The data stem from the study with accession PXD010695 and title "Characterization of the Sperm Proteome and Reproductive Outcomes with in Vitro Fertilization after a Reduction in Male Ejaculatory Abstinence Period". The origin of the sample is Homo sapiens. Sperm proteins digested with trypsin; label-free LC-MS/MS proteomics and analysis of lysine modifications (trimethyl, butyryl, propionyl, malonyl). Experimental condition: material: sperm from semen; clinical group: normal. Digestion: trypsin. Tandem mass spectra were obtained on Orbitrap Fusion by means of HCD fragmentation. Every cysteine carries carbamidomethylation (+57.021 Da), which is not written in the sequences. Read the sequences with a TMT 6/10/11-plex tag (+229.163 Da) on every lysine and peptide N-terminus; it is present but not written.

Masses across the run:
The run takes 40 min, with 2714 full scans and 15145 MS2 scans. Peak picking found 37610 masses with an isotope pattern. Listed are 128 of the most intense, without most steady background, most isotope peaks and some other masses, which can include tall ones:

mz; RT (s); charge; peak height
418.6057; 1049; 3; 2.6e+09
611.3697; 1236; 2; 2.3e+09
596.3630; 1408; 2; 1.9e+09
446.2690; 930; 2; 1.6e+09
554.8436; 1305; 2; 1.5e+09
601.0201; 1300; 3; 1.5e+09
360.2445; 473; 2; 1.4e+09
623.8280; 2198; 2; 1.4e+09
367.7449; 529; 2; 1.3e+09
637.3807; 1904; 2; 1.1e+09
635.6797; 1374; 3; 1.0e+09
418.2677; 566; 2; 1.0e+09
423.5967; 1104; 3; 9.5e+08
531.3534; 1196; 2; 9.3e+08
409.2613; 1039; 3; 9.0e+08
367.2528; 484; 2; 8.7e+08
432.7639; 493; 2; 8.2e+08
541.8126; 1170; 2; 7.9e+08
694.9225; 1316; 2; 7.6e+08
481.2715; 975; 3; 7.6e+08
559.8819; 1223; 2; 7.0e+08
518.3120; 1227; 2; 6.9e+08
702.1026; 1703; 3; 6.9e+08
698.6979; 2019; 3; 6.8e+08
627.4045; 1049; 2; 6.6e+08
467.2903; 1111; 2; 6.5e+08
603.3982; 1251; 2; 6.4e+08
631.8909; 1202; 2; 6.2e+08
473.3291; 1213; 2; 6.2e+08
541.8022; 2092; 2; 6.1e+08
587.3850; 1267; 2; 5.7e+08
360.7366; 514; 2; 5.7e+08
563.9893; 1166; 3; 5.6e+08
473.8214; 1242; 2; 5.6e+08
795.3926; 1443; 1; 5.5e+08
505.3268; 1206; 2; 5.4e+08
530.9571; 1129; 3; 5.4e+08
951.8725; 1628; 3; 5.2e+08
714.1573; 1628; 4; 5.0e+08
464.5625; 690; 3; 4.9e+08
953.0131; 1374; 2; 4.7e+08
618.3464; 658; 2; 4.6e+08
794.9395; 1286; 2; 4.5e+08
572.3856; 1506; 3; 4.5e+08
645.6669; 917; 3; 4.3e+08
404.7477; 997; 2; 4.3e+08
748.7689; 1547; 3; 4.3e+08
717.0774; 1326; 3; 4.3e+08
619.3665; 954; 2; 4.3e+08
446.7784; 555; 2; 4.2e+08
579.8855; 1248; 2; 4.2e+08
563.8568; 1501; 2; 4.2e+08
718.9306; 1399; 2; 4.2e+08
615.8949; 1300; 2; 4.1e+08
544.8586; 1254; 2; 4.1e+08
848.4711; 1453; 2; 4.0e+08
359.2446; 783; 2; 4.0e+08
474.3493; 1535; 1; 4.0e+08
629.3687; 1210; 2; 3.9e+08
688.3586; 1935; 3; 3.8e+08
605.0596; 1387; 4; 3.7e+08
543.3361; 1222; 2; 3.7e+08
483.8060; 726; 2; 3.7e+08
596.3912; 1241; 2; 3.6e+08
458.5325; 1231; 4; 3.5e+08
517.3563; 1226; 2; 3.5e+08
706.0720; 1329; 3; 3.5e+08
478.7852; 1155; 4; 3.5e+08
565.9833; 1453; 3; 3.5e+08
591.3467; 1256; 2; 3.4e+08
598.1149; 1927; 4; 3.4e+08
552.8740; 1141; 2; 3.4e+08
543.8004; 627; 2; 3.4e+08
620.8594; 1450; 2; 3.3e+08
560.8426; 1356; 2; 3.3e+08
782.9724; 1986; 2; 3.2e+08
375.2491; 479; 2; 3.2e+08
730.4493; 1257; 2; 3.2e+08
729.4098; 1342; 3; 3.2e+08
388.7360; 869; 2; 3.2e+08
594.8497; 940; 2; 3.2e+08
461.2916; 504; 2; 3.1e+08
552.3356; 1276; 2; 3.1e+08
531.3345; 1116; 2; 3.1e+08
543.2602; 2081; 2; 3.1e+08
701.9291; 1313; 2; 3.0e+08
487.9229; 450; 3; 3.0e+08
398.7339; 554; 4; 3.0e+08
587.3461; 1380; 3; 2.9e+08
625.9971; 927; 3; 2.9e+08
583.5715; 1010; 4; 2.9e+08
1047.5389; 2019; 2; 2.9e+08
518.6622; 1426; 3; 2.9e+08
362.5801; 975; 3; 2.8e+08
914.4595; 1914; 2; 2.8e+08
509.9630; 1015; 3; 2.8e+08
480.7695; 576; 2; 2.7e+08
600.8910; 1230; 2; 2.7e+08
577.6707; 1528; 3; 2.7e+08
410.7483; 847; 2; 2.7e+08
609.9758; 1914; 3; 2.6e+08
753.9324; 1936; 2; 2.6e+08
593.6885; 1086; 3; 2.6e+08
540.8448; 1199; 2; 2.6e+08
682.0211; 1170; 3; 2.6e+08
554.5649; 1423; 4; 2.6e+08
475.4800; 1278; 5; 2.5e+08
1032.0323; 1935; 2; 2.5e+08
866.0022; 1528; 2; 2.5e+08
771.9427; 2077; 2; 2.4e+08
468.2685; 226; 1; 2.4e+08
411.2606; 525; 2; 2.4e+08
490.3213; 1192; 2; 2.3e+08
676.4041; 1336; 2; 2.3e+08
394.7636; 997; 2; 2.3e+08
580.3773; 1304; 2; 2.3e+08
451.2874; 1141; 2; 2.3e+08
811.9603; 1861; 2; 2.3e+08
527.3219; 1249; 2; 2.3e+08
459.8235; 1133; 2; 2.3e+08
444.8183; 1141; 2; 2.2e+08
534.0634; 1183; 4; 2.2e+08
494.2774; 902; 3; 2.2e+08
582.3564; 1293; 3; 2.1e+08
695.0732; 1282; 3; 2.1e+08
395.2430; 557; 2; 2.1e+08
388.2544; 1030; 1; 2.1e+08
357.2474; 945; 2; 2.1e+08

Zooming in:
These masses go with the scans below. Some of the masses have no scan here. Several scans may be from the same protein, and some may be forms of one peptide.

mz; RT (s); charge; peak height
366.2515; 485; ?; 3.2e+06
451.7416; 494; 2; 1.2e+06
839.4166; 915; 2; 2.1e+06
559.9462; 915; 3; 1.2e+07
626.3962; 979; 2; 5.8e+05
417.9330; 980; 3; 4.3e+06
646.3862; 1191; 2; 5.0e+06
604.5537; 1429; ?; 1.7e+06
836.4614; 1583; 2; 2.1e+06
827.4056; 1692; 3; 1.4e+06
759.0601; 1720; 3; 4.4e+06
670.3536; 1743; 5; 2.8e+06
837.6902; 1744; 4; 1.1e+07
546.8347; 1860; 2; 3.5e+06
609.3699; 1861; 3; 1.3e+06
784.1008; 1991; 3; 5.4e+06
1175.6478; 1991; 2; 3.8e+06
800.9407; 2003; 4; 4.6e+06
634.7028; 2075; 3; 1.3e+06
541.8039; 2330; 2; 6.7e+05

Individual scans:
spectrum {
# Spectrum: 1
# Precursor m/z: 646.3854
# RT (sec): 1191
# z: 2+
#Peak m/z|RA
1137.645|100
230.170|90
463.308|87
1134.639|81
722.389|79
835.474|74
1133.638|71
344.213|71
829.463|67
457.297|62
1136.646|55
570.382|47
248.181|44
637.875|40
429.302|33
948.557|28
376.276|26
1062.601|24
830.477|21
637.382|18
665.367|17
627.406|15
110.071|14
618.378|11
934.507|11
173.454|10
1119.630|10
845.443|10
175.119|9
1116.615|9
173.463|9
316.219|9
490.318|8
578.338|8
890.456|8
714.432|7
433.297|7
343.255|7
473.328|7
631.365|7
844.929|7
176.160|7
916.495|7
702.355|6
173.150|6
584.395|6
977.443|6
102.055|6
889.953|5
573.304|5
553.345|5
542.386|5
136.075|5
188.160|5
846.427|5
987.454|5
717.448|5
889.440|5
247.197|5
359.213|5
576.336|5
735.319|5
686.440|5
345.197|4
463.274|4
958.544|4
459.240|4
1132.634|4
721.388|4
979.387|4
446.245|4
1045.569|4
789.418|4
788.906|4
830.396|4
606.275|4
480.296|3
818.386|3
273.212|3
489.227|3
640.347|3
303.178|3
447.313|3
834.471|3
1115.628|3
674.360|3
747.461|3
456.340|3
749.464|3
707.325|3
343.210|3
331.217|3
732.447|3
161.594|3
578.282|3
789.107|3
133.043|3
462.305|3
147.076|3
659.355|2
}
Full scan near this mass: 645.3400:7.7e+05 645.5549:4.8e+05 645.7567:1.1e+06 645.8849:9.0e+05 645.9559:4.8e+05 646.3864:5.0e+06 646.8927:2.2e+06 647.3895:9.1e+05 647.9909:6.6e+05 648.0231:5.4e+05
What it could be:
* NILGSDSK [secure]
Ions assigned:
tag ion: 230.17
a1: 316.22
b1: 344.21
y1: 376.28
a2: 429.30
b2: 457.30
y2: 463.31
a3: 542.39
b3: 570.38
y3: 578.34
b4: 627.41
precursor-H2O++: 637.38
precursor-NH3++: 637.88
y4: 665.37
a5: 686.44
b5: 714.43
y5: 722.39
b6: 829.46
y6: 835.47
b7: 916.50
y7: 948.56

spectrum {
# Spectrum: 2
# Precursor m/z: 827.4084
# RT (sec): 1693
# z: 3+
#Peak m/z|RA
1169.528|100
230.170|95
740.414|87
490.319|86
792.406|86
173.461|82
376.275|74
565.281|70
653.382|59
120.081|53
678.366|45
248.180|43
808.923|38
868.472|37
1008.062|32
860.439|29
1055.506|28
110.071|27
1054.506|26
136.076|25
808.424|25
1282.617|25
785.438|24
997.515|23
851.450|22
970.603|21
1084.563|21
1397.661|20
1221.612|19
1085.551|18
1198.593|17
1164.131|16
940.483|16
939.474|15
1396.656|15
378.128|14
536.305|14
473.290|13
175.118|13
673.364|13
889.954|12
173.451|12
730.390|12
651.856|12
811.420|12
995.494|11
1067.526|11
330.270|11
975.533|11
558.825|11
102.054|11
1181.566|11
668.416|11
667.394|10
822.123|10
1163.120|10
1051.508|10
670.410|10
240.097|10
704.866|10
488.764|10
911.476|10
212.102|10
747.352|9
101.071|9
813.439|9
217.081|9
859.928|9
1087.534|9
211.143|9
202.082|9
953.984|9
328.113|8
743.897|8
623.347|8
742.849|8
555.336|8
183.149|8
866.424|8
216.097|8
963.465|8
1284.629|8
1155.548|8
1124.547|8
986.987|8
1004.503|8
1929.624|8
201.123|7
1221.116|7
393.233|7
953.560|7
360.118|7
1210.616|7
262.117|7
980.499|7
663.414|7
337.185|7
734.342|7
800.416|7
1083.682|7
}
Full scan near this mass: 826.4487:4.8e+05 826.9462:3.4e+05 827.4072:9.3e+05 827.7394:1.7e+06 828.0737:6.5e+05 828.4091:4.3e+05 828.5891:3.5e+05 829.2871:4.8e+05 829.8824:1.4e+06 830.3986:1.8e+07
What it could be:
* YGDINFDDLNSEQSYNK [secure]
Ions assigned:
Imm-Q: 101.07
Imm-E: 102.05
Imm-F: 120.08
Imm-Y: 136.08
internal NS: 202.08
internal QS: 216.10
internal SE: 217.08
tag ion: 230.17
internal NF: 262.12
y1: 376.28
internal FDD: 378.13
b1: 393.23
y2-NH3: 473.29
y2: 490.32
b3: 565.28
y3: 653.38
b4: 678.37
y4: 740.41
b5: 792.41
y5-NH3: 851.45
y5: 868.47
a6: 911.48
b6: 939.47
b6 M+1: 940.48
y6: 997.52
b7: 1054.51
b7 M+1: 1055.51
y7-NH3: 1067.53
b8: 1169.53
y8-NH3: 1181.57
y8: 1198.59
b9: 1282.62
b10: 1396.66
b10 M+1: 1397.66

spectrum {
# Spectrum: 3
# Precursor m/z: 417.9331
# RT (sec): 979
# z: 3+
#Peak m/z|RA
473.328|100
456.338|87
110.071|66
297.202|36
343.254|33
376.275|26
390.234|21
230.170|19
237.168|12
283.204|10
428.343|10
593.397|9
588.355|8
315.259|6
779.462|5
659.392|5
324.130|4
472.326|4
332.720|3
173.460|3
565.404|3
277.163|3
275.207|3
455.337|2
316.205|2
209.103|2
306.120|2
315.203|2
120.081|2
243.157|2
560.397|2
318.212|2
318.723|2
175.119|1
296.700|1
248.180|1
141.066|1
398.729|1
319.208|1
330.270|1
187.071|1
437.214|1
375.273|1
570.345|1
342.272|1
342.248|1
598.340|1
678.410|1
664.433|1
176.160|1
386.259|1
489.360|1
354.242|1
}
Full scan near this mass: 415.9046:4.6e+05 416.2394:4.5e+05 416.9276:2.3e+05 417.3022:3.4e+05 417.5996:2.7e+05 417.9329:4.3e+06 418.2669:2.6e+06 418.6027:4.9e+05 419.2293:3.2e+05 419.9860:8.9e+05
What it could be:
* LIHADPK [secure]
Ions assigned:
Imm-H: 110.07
internal AD: 187.07
internal HA: 209.10
tag ion: 230.17
y2++: 237.17
b3++: 297.20
a1: 315.26
internal HAD: 324.13
b4++: 332.72
b1: 343.25
y1: 376.28
b5++: 390.23
y5++: 398.73
a2: 428.34
internal IHAD: 437.21
b2: 456.34
y2: 473.33
a3: 565.40
y3-H2O: 570.35
y3: 588.36
b3: 593.40
y4: 659.39
b4: 664.43
b5: 779.46

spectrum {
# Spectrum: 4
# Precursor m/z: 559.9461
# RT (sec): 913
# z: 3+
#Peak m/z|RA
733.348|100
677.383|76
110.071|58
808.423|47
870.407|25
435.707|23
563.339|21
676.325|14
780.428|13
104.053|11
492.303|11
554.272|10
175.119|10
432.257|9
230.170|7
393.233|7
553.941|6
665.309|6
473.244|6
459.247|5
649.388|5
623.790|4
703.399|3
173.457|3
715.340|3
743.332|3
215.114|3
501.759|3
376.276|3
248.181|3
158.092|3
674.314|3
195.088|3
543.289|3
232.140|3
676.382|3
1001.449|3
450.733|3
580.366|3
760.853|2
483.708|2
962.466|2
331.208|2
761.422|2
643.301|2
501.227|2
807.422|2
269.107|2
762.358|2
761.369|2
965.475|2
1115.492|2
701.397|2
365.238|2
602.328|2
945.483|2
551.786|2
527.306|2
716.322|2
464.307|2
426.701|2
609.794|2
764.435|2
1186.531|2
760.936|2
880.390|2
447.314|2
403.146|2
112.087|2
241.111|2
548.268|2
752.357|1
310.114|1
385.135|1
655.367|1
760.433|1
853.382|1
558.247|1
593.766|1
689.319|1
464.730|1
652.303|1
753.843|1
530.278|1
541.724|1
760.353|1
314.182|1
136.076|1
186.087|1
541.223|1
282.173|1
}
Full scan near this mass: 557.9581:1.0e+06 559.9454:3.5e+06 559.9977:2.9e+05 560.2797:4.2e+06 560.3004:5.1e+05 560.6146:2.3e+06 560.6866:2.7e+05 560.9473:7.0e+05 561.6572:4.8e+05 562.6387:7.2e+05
What it could be:
* YVANMHGDETVGR [secure]
Ions assigned:
Imm-M: 104.05
Imm-H: 110.07
Imm-R-NH3: 112.09
Imm-Y: 136.08
y1-NH3: 158.09
y1: 175.12
internal AN: 186.09
internal HG: 195.09
y2-NH3: 215.11
tag ion: 230.17
y2: 232.14
internal MH-CO: 241.11
internal MH: 269.11
internal HGD: 310.11
y3-NH3: 314.18
y3: 331.21
a1: 365.24
b1: 393.23
internal GDET: 403.15
y8-H2O++: 426.70
y4: 432.26
y8++: 435.71
a2: 464.31
b6-NH3++: 464.73
b6++: 473.24
b2: 492.30
y9++: 501.23
b7++: 501.76
y5-H2O: 543.29
precursor-H2O+++: 553.94
precursor-NH3+++: 554.27
y10++: 558.25
b3: 563.34
y11++: 593.77
b9++: 623.79
y12++: 643.30
a4: 649.39
b10-H2O++: 665.31
b10++: 674.31
y6: 676.33
b4: 677.38
y7-H2O: 715.34
y7-NH3: 716.32
y7: 733.35
b12++: 752.36
a5: 780.43
b5: 808.42
y8-NH3: 853.38
y8: 870.41
b6: 945.48
y9: 1001.45
y10: 1115.49
y11: 1186.53

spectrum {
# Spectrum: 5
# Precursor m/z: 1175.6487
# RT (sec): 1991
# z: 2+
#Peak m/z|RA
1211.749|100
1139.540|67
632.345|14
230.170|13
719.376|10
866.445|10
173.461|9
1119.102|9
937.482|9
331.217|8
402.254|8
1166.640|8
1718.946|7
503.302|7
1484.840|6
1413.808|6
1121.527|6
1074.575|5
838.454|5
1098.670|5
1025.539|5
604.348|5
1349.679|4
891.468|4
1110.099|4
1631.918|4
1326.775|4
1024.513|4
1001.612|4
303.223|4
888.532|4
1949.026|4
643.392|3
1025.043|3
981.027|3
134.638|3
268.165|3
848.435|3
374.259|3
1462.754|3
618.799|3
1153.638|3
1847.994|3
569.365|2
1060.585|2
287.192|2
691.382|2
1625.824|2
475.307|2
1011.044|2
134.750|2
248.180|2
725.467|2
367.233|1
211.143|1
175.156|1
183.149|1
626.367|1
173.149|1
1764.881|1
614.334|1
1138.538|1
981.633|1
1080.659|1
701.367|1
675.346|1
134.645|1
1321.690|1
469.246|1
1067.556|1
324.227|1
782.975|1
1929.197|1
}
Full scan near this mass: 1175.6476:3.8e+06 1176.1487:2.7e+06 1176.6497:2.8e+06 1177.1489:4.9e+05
What it could be:
* TATESFASDPILYRPVAVAL [secure]
Ions assigned:
internal PI-CO: 183.15
internal PI: 211.14
tag ion: 230.17
internal PVA: 268.17
a1: 303.22
internal PIL: 324.23
b1: 331.22
internal PVAV: 367.23
a2: 374.26
b2: 402.25
a3: 475.31
b3: 503.30
y6: 569.37
a4: 604.35
b4-H2O: 614.33
b4: 632.35
internal PILYR: 643.39
a5: 691.38
b5-H2O: 701.37
b5: 719.38
y7: 725.47
a6: 838.45
b6-H2O: 848.44
b6: 866.45
y8: 888.53
b14++: 891.47
b7: 937.48
y9: 1001.61
b8: 1024.51
b17++: 1025.04
b17++ M+1: 1025.54
b18++: 1074.58
b19++: 1110.10
b9-H2O: 1121.53
b9: 1139.54
precursor-H2O++: 1166.64
y11: 1211.75
a11: 1321.69
y12: 1326.78
b11: 1349.68
y13: 1413.81
b12: 1462.75
y14: 1484.84
b13: 1625.82
y15: 1631.92
y16: 1718.95
y17: 1847.99
y18: 1949.03

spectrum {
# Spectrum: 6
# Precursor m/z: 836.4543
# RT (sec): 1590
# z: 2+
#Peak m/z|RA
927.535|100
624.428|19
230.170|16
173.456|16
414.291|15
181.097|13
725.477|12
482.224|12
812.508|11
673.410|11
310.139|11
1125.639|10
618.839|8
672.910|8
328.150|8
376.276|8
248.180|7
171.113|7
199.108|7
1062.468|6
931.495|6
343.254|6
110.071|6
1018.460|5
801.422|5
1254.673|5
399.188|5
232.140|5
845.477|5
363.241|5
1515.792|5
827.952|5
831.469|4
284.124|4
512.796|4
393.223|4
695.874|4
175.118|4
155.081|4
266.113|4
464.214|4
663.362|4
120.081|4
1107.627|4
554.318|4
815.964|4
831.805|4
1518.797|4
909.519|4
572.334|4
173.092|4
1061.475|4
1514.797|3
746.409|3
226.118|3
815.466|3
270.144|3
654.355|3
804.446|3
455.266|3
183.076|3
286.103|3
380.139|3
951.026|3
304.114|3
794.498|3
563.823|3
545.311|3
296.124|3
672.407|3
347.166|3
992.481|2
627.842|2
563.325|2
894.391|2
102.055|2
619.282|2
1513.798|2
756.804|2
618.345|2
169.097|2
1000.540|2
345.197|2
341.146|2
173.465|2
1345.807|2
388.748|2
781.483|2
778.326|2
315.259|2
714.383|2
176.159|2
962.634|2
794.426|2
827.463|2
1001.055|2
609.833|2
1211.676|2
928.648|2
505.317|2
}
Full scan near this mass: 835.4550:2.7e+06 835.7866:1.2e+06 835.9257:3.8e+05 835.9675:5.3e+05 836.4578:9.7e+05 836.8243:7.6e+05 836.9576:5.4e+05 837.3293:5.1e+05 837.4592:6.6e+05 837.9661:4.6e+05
What it could be:
* LAPITSDPTEATAVG [secure]
Ions assigned:
Imm-E: 102.06
tag ion: 230.17
internal TSD-H2O: 286.10
internal TSD: 304.11
internal PTE-H2O: 310.14
a1: 315.26
internal PTE: 328.15
b1: 343.25
internal PTEA: 399.19
b2: 414.29
b4: 624.43
b5: 725.48
b6-H2O: 794.50
b6: 812.51
b7-H2O: 909.52
b7: 927.54
b9-H2O: 1107.63
b9: 1125.64
b10: 1254.67

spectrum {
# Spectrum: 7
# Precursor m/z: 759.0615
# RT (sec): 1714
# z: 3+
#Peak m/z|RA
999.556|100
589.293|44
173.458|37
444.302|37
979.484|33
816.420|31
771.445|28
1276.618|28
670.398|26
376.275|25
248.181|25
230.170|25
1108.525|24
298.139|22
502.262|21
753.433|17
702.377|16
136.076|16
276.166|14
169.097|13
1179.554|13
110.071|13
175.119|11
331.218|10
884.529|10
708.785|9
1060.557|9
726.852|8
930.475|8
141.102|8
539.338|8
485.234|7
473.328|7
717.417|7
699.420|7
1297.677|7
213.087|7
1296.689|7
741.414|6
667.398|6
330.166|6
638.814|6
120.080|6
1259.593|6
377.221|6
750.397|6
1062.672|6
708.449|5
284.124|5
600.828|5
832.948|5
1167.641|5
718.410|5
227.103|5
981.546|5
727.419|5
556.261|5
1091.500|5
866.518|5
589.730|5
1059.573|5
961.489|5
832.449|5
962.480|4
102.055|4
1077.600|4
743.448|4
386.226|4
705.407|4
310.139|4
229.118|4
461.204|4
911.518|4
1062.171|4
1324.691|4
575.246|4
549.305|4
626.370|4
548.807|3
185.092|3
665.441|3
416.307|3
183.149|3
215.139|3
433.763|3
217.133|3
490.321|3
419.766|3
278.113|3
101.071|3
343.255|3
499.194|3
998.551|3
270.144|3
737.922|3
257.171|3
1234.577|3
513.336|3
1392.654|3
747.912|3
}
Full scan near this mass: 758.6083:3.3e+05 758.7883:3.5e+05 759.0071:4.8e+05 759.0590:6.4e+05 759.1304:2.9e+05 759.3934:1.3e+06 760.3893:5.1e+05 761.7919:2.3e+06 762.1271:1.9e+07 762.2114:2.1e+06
What it could be:
* TLPETLDPAEYNISPETR [secure]
Ions assigned:
Imm-E: 102.06
Imm-Y: 136.08
internal PA-CO: 141.10
internal PA: 169.10
y1: 175.12
internal SP: 185.09
internal DP: 213.09
internal TL: 215.14
internal PE: 227.10
internal LD: 229.12
tag ion: 230.17
y2: 276.17
internal YN: 278.11
internal DPA: 284.12
internal PAE: 298.14
internal TLD: 330.17
b1: 331.22
a2: 416.31
b2: 444.30
internal PAEY: 461.20
y4-NH3: 485.23
y4: 502.26
internal PETLD: 556.26
internal PAEYN: 575.25
y5: 589.29
y11++: 638.81
b4: 670.40
y6: 702.38
a5: 743.45
b5-H2O: 753.43
b5: 771.45
y7: 816.42
b6-H2O: 866.52
b6: 884.53
y8: 979.48
b7-H2O: 981.55
b7: 999.56
y9-NH3: 1091.50
y9: 1108.53
b9: 1167.64
y10: 1179.55
y11-NH3: 1259.59
y11: 1276.62
b10: 1296.69

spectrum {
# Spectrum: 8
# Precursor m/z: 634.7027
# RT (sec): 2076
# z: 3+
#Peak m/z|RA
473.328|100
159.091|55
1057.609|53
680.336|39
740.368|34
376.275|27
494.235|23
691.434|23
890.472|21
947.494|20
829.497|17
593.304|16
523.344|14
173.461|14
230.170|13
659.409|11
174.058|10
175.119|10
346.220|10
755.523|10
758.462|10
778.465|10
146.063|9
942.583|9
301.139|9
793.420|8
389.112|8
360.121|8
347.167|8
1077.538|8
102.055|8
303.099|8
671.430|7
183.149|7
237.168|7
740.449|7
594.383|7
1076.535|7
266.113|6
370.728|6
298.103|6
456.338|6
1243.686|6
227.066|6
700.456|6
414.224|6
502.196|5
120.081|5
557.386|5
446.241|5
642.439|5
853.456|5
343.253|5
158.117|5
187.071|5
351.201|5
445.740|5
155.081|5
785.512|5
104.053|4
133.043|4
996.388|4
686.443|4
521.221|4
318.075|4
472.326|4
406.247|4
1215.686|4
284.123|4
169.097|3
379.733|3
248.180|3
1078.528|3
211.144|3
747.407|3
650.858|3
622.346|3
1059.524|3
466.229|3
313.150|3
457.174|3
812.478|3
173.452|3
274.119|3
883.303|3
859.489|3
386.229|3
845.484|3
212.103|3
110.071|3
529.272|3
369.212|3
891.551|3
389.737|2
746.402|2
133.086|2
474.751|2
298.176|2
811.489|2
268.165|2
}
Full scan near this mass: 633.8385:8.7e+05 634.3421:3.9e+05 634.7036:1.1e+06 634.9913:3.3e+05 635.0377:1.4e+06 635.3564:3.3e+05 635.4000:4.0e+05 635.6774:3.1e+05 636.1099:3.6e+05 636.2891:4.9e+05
What it could be:
* IITNSALDWWPK [secure]
Ions assigned:
Imm-W: 159.09
tag ion: 230.17
y2++: 237.17
b1: 343.25
y1: 376.28
b2: 456.34
y2: 473.33
b3: 557.39
y3: 659.41
b4: 671.43
b5-H2O: 740.45
b5: 758.46
b6-H2O: 811.49
b6-NH3: 812.48
b6: 829.50
y4: 845.48
b7: 942.58
b8: 1057.61
a9: 1215.69
b9: 1243.69

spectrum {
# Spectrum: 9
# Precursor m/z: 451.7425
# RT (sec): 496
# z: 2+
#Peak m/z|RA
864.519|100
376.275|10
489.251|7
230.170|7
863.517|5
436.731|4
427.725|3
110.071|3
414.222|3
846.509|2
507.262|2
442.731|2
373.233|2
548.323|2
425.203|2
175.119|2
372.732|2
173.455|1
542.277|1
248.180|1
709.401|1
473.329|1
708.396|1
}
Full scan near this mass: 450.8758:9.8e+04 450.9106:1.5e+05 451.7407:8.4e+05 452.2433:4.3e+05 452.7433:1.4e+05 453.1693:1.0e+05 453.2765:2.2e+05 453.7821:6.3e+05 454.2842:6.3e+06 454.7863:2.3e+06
What it could be: none found

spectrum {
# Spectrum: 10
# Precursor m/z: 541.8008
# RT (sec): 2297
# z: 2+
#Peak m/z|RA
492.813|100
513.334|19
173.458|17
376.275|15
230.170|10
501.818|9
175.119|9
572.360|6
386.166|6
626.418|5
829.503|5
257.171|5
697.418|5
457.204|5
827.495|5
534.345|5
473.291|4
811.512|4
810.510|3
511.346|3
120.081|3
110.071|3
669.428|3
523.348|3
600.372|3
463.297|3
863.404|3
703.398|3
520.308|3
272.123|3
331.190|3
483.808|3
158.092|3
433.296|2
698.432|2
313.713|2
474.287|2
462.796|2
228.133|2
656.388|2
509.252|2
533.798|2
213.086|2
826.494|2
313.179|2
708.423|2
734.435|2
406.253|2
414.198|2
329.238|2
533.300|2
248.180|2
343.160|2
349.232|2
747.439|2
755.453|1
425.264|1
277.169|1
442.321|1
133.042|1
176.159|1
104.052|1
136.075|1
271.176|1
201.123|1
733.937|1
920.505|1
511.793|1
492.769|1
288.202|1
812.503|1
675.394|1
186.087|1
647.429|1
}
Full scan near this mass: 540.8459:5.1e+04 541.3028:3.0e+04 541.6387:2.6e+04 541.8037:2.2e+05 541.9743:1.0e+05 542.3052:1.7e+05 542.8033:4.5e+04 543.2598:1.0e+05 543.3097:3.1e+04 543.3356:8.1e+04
What it could be: unknown

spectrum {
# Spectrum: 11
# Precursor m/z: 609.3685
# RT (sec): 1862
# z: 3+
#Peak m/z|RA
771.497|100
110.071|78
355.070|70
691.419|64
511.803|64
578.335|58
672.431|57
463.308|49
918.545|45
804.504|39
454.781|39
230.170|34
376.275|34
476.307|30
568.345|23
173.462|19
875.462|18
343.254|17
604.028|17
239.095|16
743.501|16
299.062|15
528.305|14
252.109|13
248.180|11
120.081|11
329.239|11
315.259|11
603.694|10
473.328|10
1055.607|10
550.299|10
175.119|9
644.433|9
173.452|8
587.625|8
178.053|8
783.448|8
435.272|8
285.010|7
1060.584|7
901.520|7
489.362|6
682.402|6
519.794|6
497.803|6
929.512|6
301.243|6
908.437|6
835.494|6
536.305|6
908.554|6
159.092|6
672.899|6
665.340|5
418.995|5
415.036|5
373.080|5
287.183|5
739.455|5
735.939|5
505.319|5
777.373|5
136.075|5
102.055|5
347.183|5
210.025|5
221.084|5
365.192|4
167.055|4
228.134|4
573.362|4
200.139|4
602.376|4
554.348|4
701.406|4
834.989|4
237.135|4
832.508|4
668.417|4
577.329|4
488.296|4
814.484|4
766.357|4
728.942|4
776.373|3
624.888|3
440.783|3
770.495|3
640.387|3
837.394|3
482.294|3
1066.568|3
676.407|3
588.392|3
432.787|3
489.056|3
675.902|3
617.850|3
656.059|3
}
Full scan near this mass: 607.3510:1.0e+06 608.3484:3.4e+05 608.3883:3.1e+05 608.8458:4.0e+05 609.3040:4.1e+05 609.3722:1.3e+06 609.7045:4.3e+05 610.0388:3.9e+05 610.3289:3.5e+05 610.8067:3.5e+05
What it could be:
* VFPVVHNLLDSK [secure]
Ions assigned:
Imm-H: 110.07
Imm-F: 120.08
internal NL-CO: 200.14
internal NL: 228.13
tag ion: 230.17
internal VH: 237.14
internal HN: 252.11
a1: 301.24
b1: 329.24
internal HNL: 365.19
y1: 376.28
b6++: 454.78
y2: 463.31
b2: 476.31
b7++: 511.80
y7-NH3++: 519.79
y7++: 528.31
b8++: 568.35
b3: 573.36
y3: 578.34
precursor-NH3+++: 603.69
precursor-NH3+++ M+1: 604.03
b9++: 624.89
a4: 644.43
b4: 672.43
y10++: 675.90
y10++ M+1: 676.41
b10++: 682.40
y4: 691.42
a5: 743.50
b5: 771.50
y5: 804.50
y6-NH3: 901.52
b6: 908.55
y6: 918.55
y7: 1055.61

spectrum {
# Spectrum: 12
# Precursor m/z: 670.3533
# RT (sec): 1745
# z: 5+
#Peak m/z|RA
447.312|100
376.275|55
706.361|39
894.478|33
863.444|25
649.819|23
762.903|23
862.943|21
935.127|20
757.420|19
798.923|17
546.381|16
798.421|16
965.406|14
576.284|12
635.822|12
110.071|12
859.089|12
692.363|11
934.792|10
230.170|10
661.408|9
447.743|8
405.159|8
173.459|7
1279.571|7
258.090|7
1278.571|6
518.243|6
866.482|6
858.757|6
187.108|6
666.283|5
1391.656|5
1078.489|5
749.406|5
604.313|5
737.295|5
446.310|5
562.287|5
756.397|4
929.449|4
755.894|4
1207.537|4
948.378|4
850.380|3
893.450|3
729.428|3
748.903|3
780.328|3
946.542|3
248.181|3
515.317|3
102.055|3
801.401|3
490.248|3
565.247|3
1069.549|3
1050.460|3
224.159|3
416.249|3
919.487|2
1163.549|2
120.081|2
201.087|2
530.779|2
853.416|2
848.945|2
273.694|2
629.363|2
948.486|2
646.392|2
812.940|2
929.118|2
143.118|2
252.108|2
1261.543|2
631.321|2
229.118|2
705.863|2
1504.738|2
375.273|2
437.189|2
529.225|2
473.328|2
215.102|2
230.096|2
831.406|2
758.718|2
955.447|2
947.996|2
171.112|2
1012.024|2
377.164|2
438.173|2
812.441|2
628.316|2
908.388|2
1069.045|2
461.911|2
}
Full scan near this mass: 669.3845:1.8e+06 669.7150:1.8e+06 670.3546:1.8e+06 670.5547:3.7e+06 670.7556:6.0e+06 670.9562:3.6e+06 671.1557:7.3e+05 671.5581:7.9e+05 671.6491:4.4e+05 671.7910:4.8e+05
What it could be:
* WVGGQHPCFIIAEIGQNHQGDLDVAK [secure]
Ions assigned:
Imm-E: 102.06
Imm-H: 110.07
Imm-F: 120.08
internal IG-CO: 143.12
internal IG: 171.11
internal DV-CO: 187.11
internal AE: 201.09
internal DV: 215.10
y2++: 224.16
internal DL: 229.12
internal PC-CO: 230.10
tag ion: 230.17
internal NH: 252.11
internal PC: 258.09
y3++: 273.69
y1: 376.28
internal PCF: 405.16
b1: 416.25
internal GQNH: 437.19
internal HQGD: 438.17
y2: 447.31
b6++: 447.74
b2: 515.32
internal PCFI: 518.24
y3: 546.38
b8++: 576.28
b4: 629.36
b9++: 649.82
y4: 661.41
b10++: 706.36
a5: 729.43
y12++: 755.89
y12++ M+1: 756.40
b5: 757.42
b18+++: 758.72
b11++: 762.90
b12++: 798.42
b12++ M+1: 798.92
b19+++: 801.40
y13++: 812.44
y13++ M+1: 812.94
b21+++: 858.76
b21+++ M+1: 859.09
b13++: 862.94
b13++ M+1: 863.44
a6: 866.48
b6: 894.48
b14++: 919.49
b23+++: 934.79
b23+++ M+1: 935.13
y7: 946.54
b15++: 948.00
b16++: 1012.02
b17++: 1069.05
b17++ M+1: 1069.55

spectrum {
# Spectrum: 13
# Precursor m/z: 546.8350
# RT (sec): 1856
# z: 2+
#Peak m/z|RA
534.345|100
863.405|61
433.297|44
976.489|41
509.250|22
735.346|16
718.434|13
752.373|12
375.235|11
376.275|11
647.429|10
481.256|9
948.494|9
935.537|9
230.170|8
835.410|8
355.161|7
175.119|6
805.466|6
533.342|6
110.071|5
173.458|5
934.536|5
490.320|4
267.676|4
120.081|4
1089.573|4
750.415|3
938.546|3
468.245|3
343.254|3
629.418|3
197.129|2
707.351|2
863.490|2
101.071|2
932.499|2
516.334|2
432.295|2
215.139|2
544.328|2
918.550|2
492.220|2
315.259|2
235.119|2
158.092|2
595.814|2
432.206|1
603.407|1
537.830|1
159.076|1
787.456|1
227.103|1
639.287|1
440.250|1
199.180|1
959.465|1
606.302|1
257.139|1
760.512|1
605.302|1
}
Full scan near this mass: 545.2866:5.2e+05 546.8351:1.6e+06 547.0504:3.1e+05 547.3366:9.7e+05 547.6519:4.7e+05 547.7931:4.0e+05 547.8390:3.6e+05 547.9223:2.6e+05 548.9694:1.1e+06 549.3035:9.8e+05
What it could be:
* LFLDSLR [favoured]
* IFIDSIR [outside chance]
Mass alone cannot separate the I and L versions.
Ions assigned for the first candidate:
Imm-F: 120.08
y1-NH3: 158.09
y1: 175.12
tag ion: 230.17
a1: 315.26
b1: 343.25
y3: 375.24
b2: 490.32
precursor-H2O++: 537.83
b3: 603.41
b4: 718.43
y6: 750.42
b5-H2O: 787.46
b5: 805.47
b6: 918.55

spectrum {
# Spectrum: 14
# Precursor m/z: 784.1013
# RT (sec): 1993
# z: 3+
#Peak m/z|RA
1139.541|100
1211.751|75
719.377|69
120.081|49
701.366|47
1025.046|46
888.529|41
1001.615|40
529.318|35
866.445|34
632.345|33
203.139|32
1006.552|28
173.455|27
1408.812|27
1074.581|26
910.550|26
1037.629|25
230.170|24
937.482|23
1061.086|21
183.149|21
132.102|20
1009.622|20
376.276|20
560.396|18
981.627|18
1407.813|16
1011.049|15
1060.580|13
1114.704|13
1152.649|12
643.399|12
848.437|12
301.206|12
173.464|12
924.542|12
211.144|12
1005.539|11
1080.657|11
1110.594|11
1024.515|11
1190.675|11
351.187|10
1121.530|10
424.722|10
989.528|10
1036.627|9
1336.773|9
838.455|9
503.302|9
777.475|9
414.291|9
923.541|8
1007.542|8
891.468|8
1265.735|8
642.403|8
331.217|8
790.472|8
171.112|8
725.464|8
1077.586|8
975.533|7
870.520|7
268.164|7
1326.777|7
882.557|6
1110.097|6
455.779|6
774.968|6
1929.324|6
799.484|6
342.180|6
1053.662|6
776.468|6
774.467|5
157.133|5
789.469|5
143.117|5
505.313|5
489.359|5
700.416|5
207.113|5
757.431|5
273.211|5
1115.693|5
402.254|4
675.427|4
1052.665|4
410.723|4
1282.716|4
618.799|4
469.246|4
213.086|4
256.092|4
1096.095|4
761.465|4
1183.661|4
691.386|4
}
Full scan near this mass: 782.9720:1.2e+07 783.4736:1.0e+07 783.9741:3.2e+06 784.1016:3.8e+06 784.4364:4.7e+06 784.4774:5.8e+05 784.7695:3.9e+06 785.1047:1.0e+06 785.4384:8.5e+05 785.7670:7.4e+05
The same neutral mass as scan 5, in a different charge state and at about the same time. Recurring here: scan 5's b17++, b18++, b19++, y7, y8, y9, y11 and y12.
What it could be:
* TATESFASDPILYRPVAVAL [secure]
Ions assigned:
Imm-F: 120.08
y1: 132.10
internal VA-CO: 143.12
internal VA: 171.11
internal PI-CO: 183.15
y2: 203.14
internal PI: 211.14
internal DP: 213.09
tag ion: 230.17
internal PVA: 268.16
b1: 331.22
b2: 402.25
b3: 503.30
b4: 632.35
a5: 691.39
b5-H2O: 701.37
b5: 719.38
y7: 725.46
a6: 838.46
b6-H2O: 848.44
b6: 866.45
y8: 888.53
b14++: 891.47
b7: 937.48
b16++: 989.53
y9: 1001.62
b8: 1024.52
b17++: 1025.05
b18++: 1074.58
b19++: 1110.10
b19++ M+1: 1110.59
y10: 1114.70
b9-H2O: 1121.53
b9: 1139.54
y11: 1211.75
y12: 1326.78

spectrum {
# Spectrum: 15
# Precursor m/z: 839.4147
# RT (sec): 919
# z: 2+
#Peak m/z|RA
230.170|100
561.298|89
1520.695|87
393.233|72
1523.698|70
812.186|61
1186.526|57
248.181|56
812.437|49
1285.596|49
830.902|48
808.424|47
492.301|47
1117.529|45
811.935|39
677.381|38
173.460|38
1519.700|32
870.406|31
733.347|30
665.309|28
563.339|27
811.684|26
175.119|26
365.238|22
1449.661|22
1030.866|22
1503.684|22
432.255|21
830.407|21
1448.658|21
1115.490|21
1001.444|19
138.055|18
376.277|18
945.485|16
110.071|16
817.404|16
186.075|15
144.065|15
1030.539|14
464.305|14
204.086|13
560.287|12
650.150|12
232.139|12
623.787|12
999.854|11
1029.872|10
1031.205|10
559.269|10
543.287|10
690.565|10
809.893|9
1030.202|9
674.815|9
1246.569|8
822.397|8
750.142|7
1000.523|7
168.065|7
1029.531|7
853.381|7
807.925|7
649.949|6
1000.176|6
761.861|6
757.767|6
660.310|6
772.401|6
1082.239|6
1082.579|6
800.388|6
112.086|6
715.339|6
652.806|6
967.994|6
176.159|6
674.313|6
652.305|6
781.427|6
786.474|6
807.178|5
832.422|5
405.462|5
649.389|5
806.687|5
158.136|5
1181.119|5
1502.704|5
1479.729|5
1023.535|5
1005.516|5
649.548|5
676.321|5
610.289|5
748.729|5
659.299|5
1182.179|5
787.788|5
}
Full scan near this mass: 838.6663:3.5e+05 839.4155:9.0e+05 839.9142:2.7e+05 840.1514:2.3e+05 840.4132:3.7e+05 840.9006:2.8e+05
Same neutral mass as scan 4, in a different charge state and at about the same time. The peaks in common include scan 4's y2, y4, y6, y7, y8, y9, y10 and y11.
What it could be:
* YVANMHGDETVGR [secure]
Ions assigned:
Imm-H: 110.07
Imm-R-NH3: 112.09
y1: 175.12
tag ion: 230.17
y2: 232.14
a1: 365.24
b1: 393.23
y4: 432.26
a2: 464.31
b2: 492.30
y5-H2O: 543.29
b8++: 559.27
y5: 561.30
b3: 563.34
b9++: 623.79
a4: 649.39
y6-NH3: 659.30
b10-H2O++: 665.31
b10++: 674.31
b10++ M+1: 674.82
y6: 676.32
b4: 677.38
y7-H2O: 715.34
y7: 733.35
b5: 808.42
precursor-H2O++: 830.41
precursor-NH3++: 830.90
y8-NH3: 853.38
y8: 870.41
b6: 945.49
y9: 1001.44
y10: 1115.49
b8: 1117.53
y11: 1186.53
b9: 1246.57
y12: 1285.60

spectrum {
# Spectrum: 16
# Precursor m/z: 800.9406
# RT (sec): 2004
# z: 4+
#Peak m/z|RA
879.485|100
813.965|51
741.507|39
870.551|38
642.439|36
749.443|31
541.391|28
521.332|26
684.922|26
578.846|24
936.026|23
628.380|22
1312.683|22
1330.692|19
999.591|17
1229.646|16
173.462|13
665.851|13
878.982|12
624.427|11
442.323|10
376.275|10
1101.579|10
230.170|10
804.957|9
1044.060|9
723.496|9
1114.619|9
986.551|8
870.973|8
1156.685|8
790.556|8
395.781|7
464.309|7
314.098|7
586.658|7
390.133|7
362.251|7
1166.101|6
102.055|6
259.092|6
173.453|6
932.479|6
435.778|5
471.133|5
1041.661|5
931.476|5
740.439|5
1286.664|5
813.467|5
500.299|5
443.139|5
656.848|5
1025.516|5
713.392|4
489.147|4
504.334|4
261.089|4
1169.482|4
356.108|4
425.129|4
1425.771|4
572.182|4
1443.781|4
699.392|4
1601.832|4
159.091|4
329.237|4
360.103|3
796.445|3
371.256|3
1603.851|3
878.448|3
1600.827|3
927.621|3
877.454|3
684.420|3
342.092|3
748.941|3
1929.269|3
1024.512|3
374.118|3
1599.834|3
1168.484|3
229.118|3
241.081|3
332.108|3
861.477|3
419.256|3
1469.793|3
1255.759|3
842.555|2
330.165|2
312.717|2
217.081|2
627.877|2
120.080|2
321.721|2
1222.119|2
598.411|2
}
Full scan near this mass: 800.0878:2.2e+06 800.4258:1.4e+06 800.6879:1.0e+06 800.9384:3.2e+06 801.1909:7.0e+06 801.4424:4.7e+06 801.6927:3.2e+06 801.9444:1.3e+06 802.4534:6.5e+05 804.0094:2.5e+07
What it could be:
* VLVTVEEDDTIMEELVDNHGKK [secure]
Ions assigned:
Imm-E: 102.06
internal DT: 217.08
internal VE: 229.12
tag ion: 230.17
internal EE-H2O: 241.08
internal EE: 259.09
internal ME: 261.09
internal DDT-H2O: 314.10
b1: 329.24
internal TVE: 330.17
internal DDT: 332.11
internal EDD-H2O: 342.09
internal EED-H2O: 356.11
internal EDD: 360.10
internal EED: 374.12
y1: 376.28
internal MEE: 390.13
y3++: 395.78
y7+++: 419.26
b2: 442.32
y4++: 464.31
internal EEDD: 489.15
y5++: 521.33
b3: 541.39
y6++: 578.85
y11+++: 586.66
b4-H2O: 624.43
y7++: 628.38
b4: 642.44
y8++: 684.92
b5-H2O: 723.50
y9-H2O++: 740.44
b5: 741.51
y9++: 749.44
y3: 790.56
y10-H2O++: 804.96
y10++: 813.97
a6: 842.56
b6: 870.55
y11-NH3++: 870.97
y11++: 879.49
y4: 927.62
y12++: 936.03
y13++: 986.55
b7: 999.59
y5: 1041.66
y14++: 1044.06
y15++: 1101.58
b8: 1114.62
y6: 1156.69
y16++: 1166.10
b9: 1229.65
y7: 1255.76
b10-H2O: 1312.68
b10: 1330.69
b11-H2O: 1425.77
b11: 1443.78

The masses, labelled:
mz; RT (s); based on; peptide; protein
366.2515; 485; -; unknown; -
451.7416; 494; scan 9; unknown; -
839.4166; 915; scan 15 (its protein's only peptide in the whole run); YVANMHGDETVGR; CPM (rests on one peptide)
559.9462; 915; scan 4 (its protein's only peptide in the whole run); YVANMHGDETVGR; CPM (rests on one peptide)
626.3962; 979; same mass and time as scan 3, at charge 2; LIHADPK; NF1
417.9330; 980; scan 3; LIHADPK; NF1
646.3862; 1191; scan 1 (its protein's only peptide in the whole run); NILGSDSK; MXRA5 (rests on one peptide)
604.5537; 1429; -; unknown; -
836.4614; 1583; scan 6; LAPITSDPTEATAVG; PKM
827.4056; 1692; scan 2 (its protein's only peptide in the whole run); YGDINFDDLNSEQSYNK; RDH14 (rests on one peptide)
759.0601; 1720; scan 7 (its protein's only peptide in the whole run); TLPETLDPAEYNISPETR; NDUFB4 (rests on one peptide)
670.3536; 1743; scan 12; WVGGQHPCFIIAEIGQNHQGDLDVAK; NANS
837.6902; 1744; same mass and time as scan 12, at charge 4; WVGGQHPCFIIAEIGQNHQGDLDVAK; NANS
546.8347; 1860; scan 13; LFLDSLR (I or L uncertain); NF1 (or a close relative)
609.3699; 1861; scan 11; VFPVVHNLLDSK; NF1
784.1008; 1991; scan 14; TATESFASDPILYRPVAVAL; PKM
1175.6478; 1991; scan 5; TATESFASDPILYRPVAVAL; PKM
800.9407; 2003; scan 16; VLVTVEEDDTIMEELVDNHGKK; NANS
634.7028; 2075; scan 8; IITNSALDWWPK; NF1
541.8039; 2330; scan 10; unknown; -

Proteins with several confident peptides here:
- Scans 3, 8, 11 and 13: 4 peptides of Neurofibromin (NF1, P21359). These scans cover residues 298-304, 417-428, 499-505 and 2653-2664 of its 2839 residues. 1 of the peptides could also come from a close relative.
- Scans 5, 6 and 14: 2 peptides of Pyruvate kinase PKM (PKM, P14618). These scans cover residues 93-112 and 401-415 of its 531 residues.
- Scans 12 and 16: 2 peptides of N-acetylneuraminate-9-phosphate synthase (NANS, Q9NR45). These scans cover residues 12-37 and 335-356 of its 359 residues.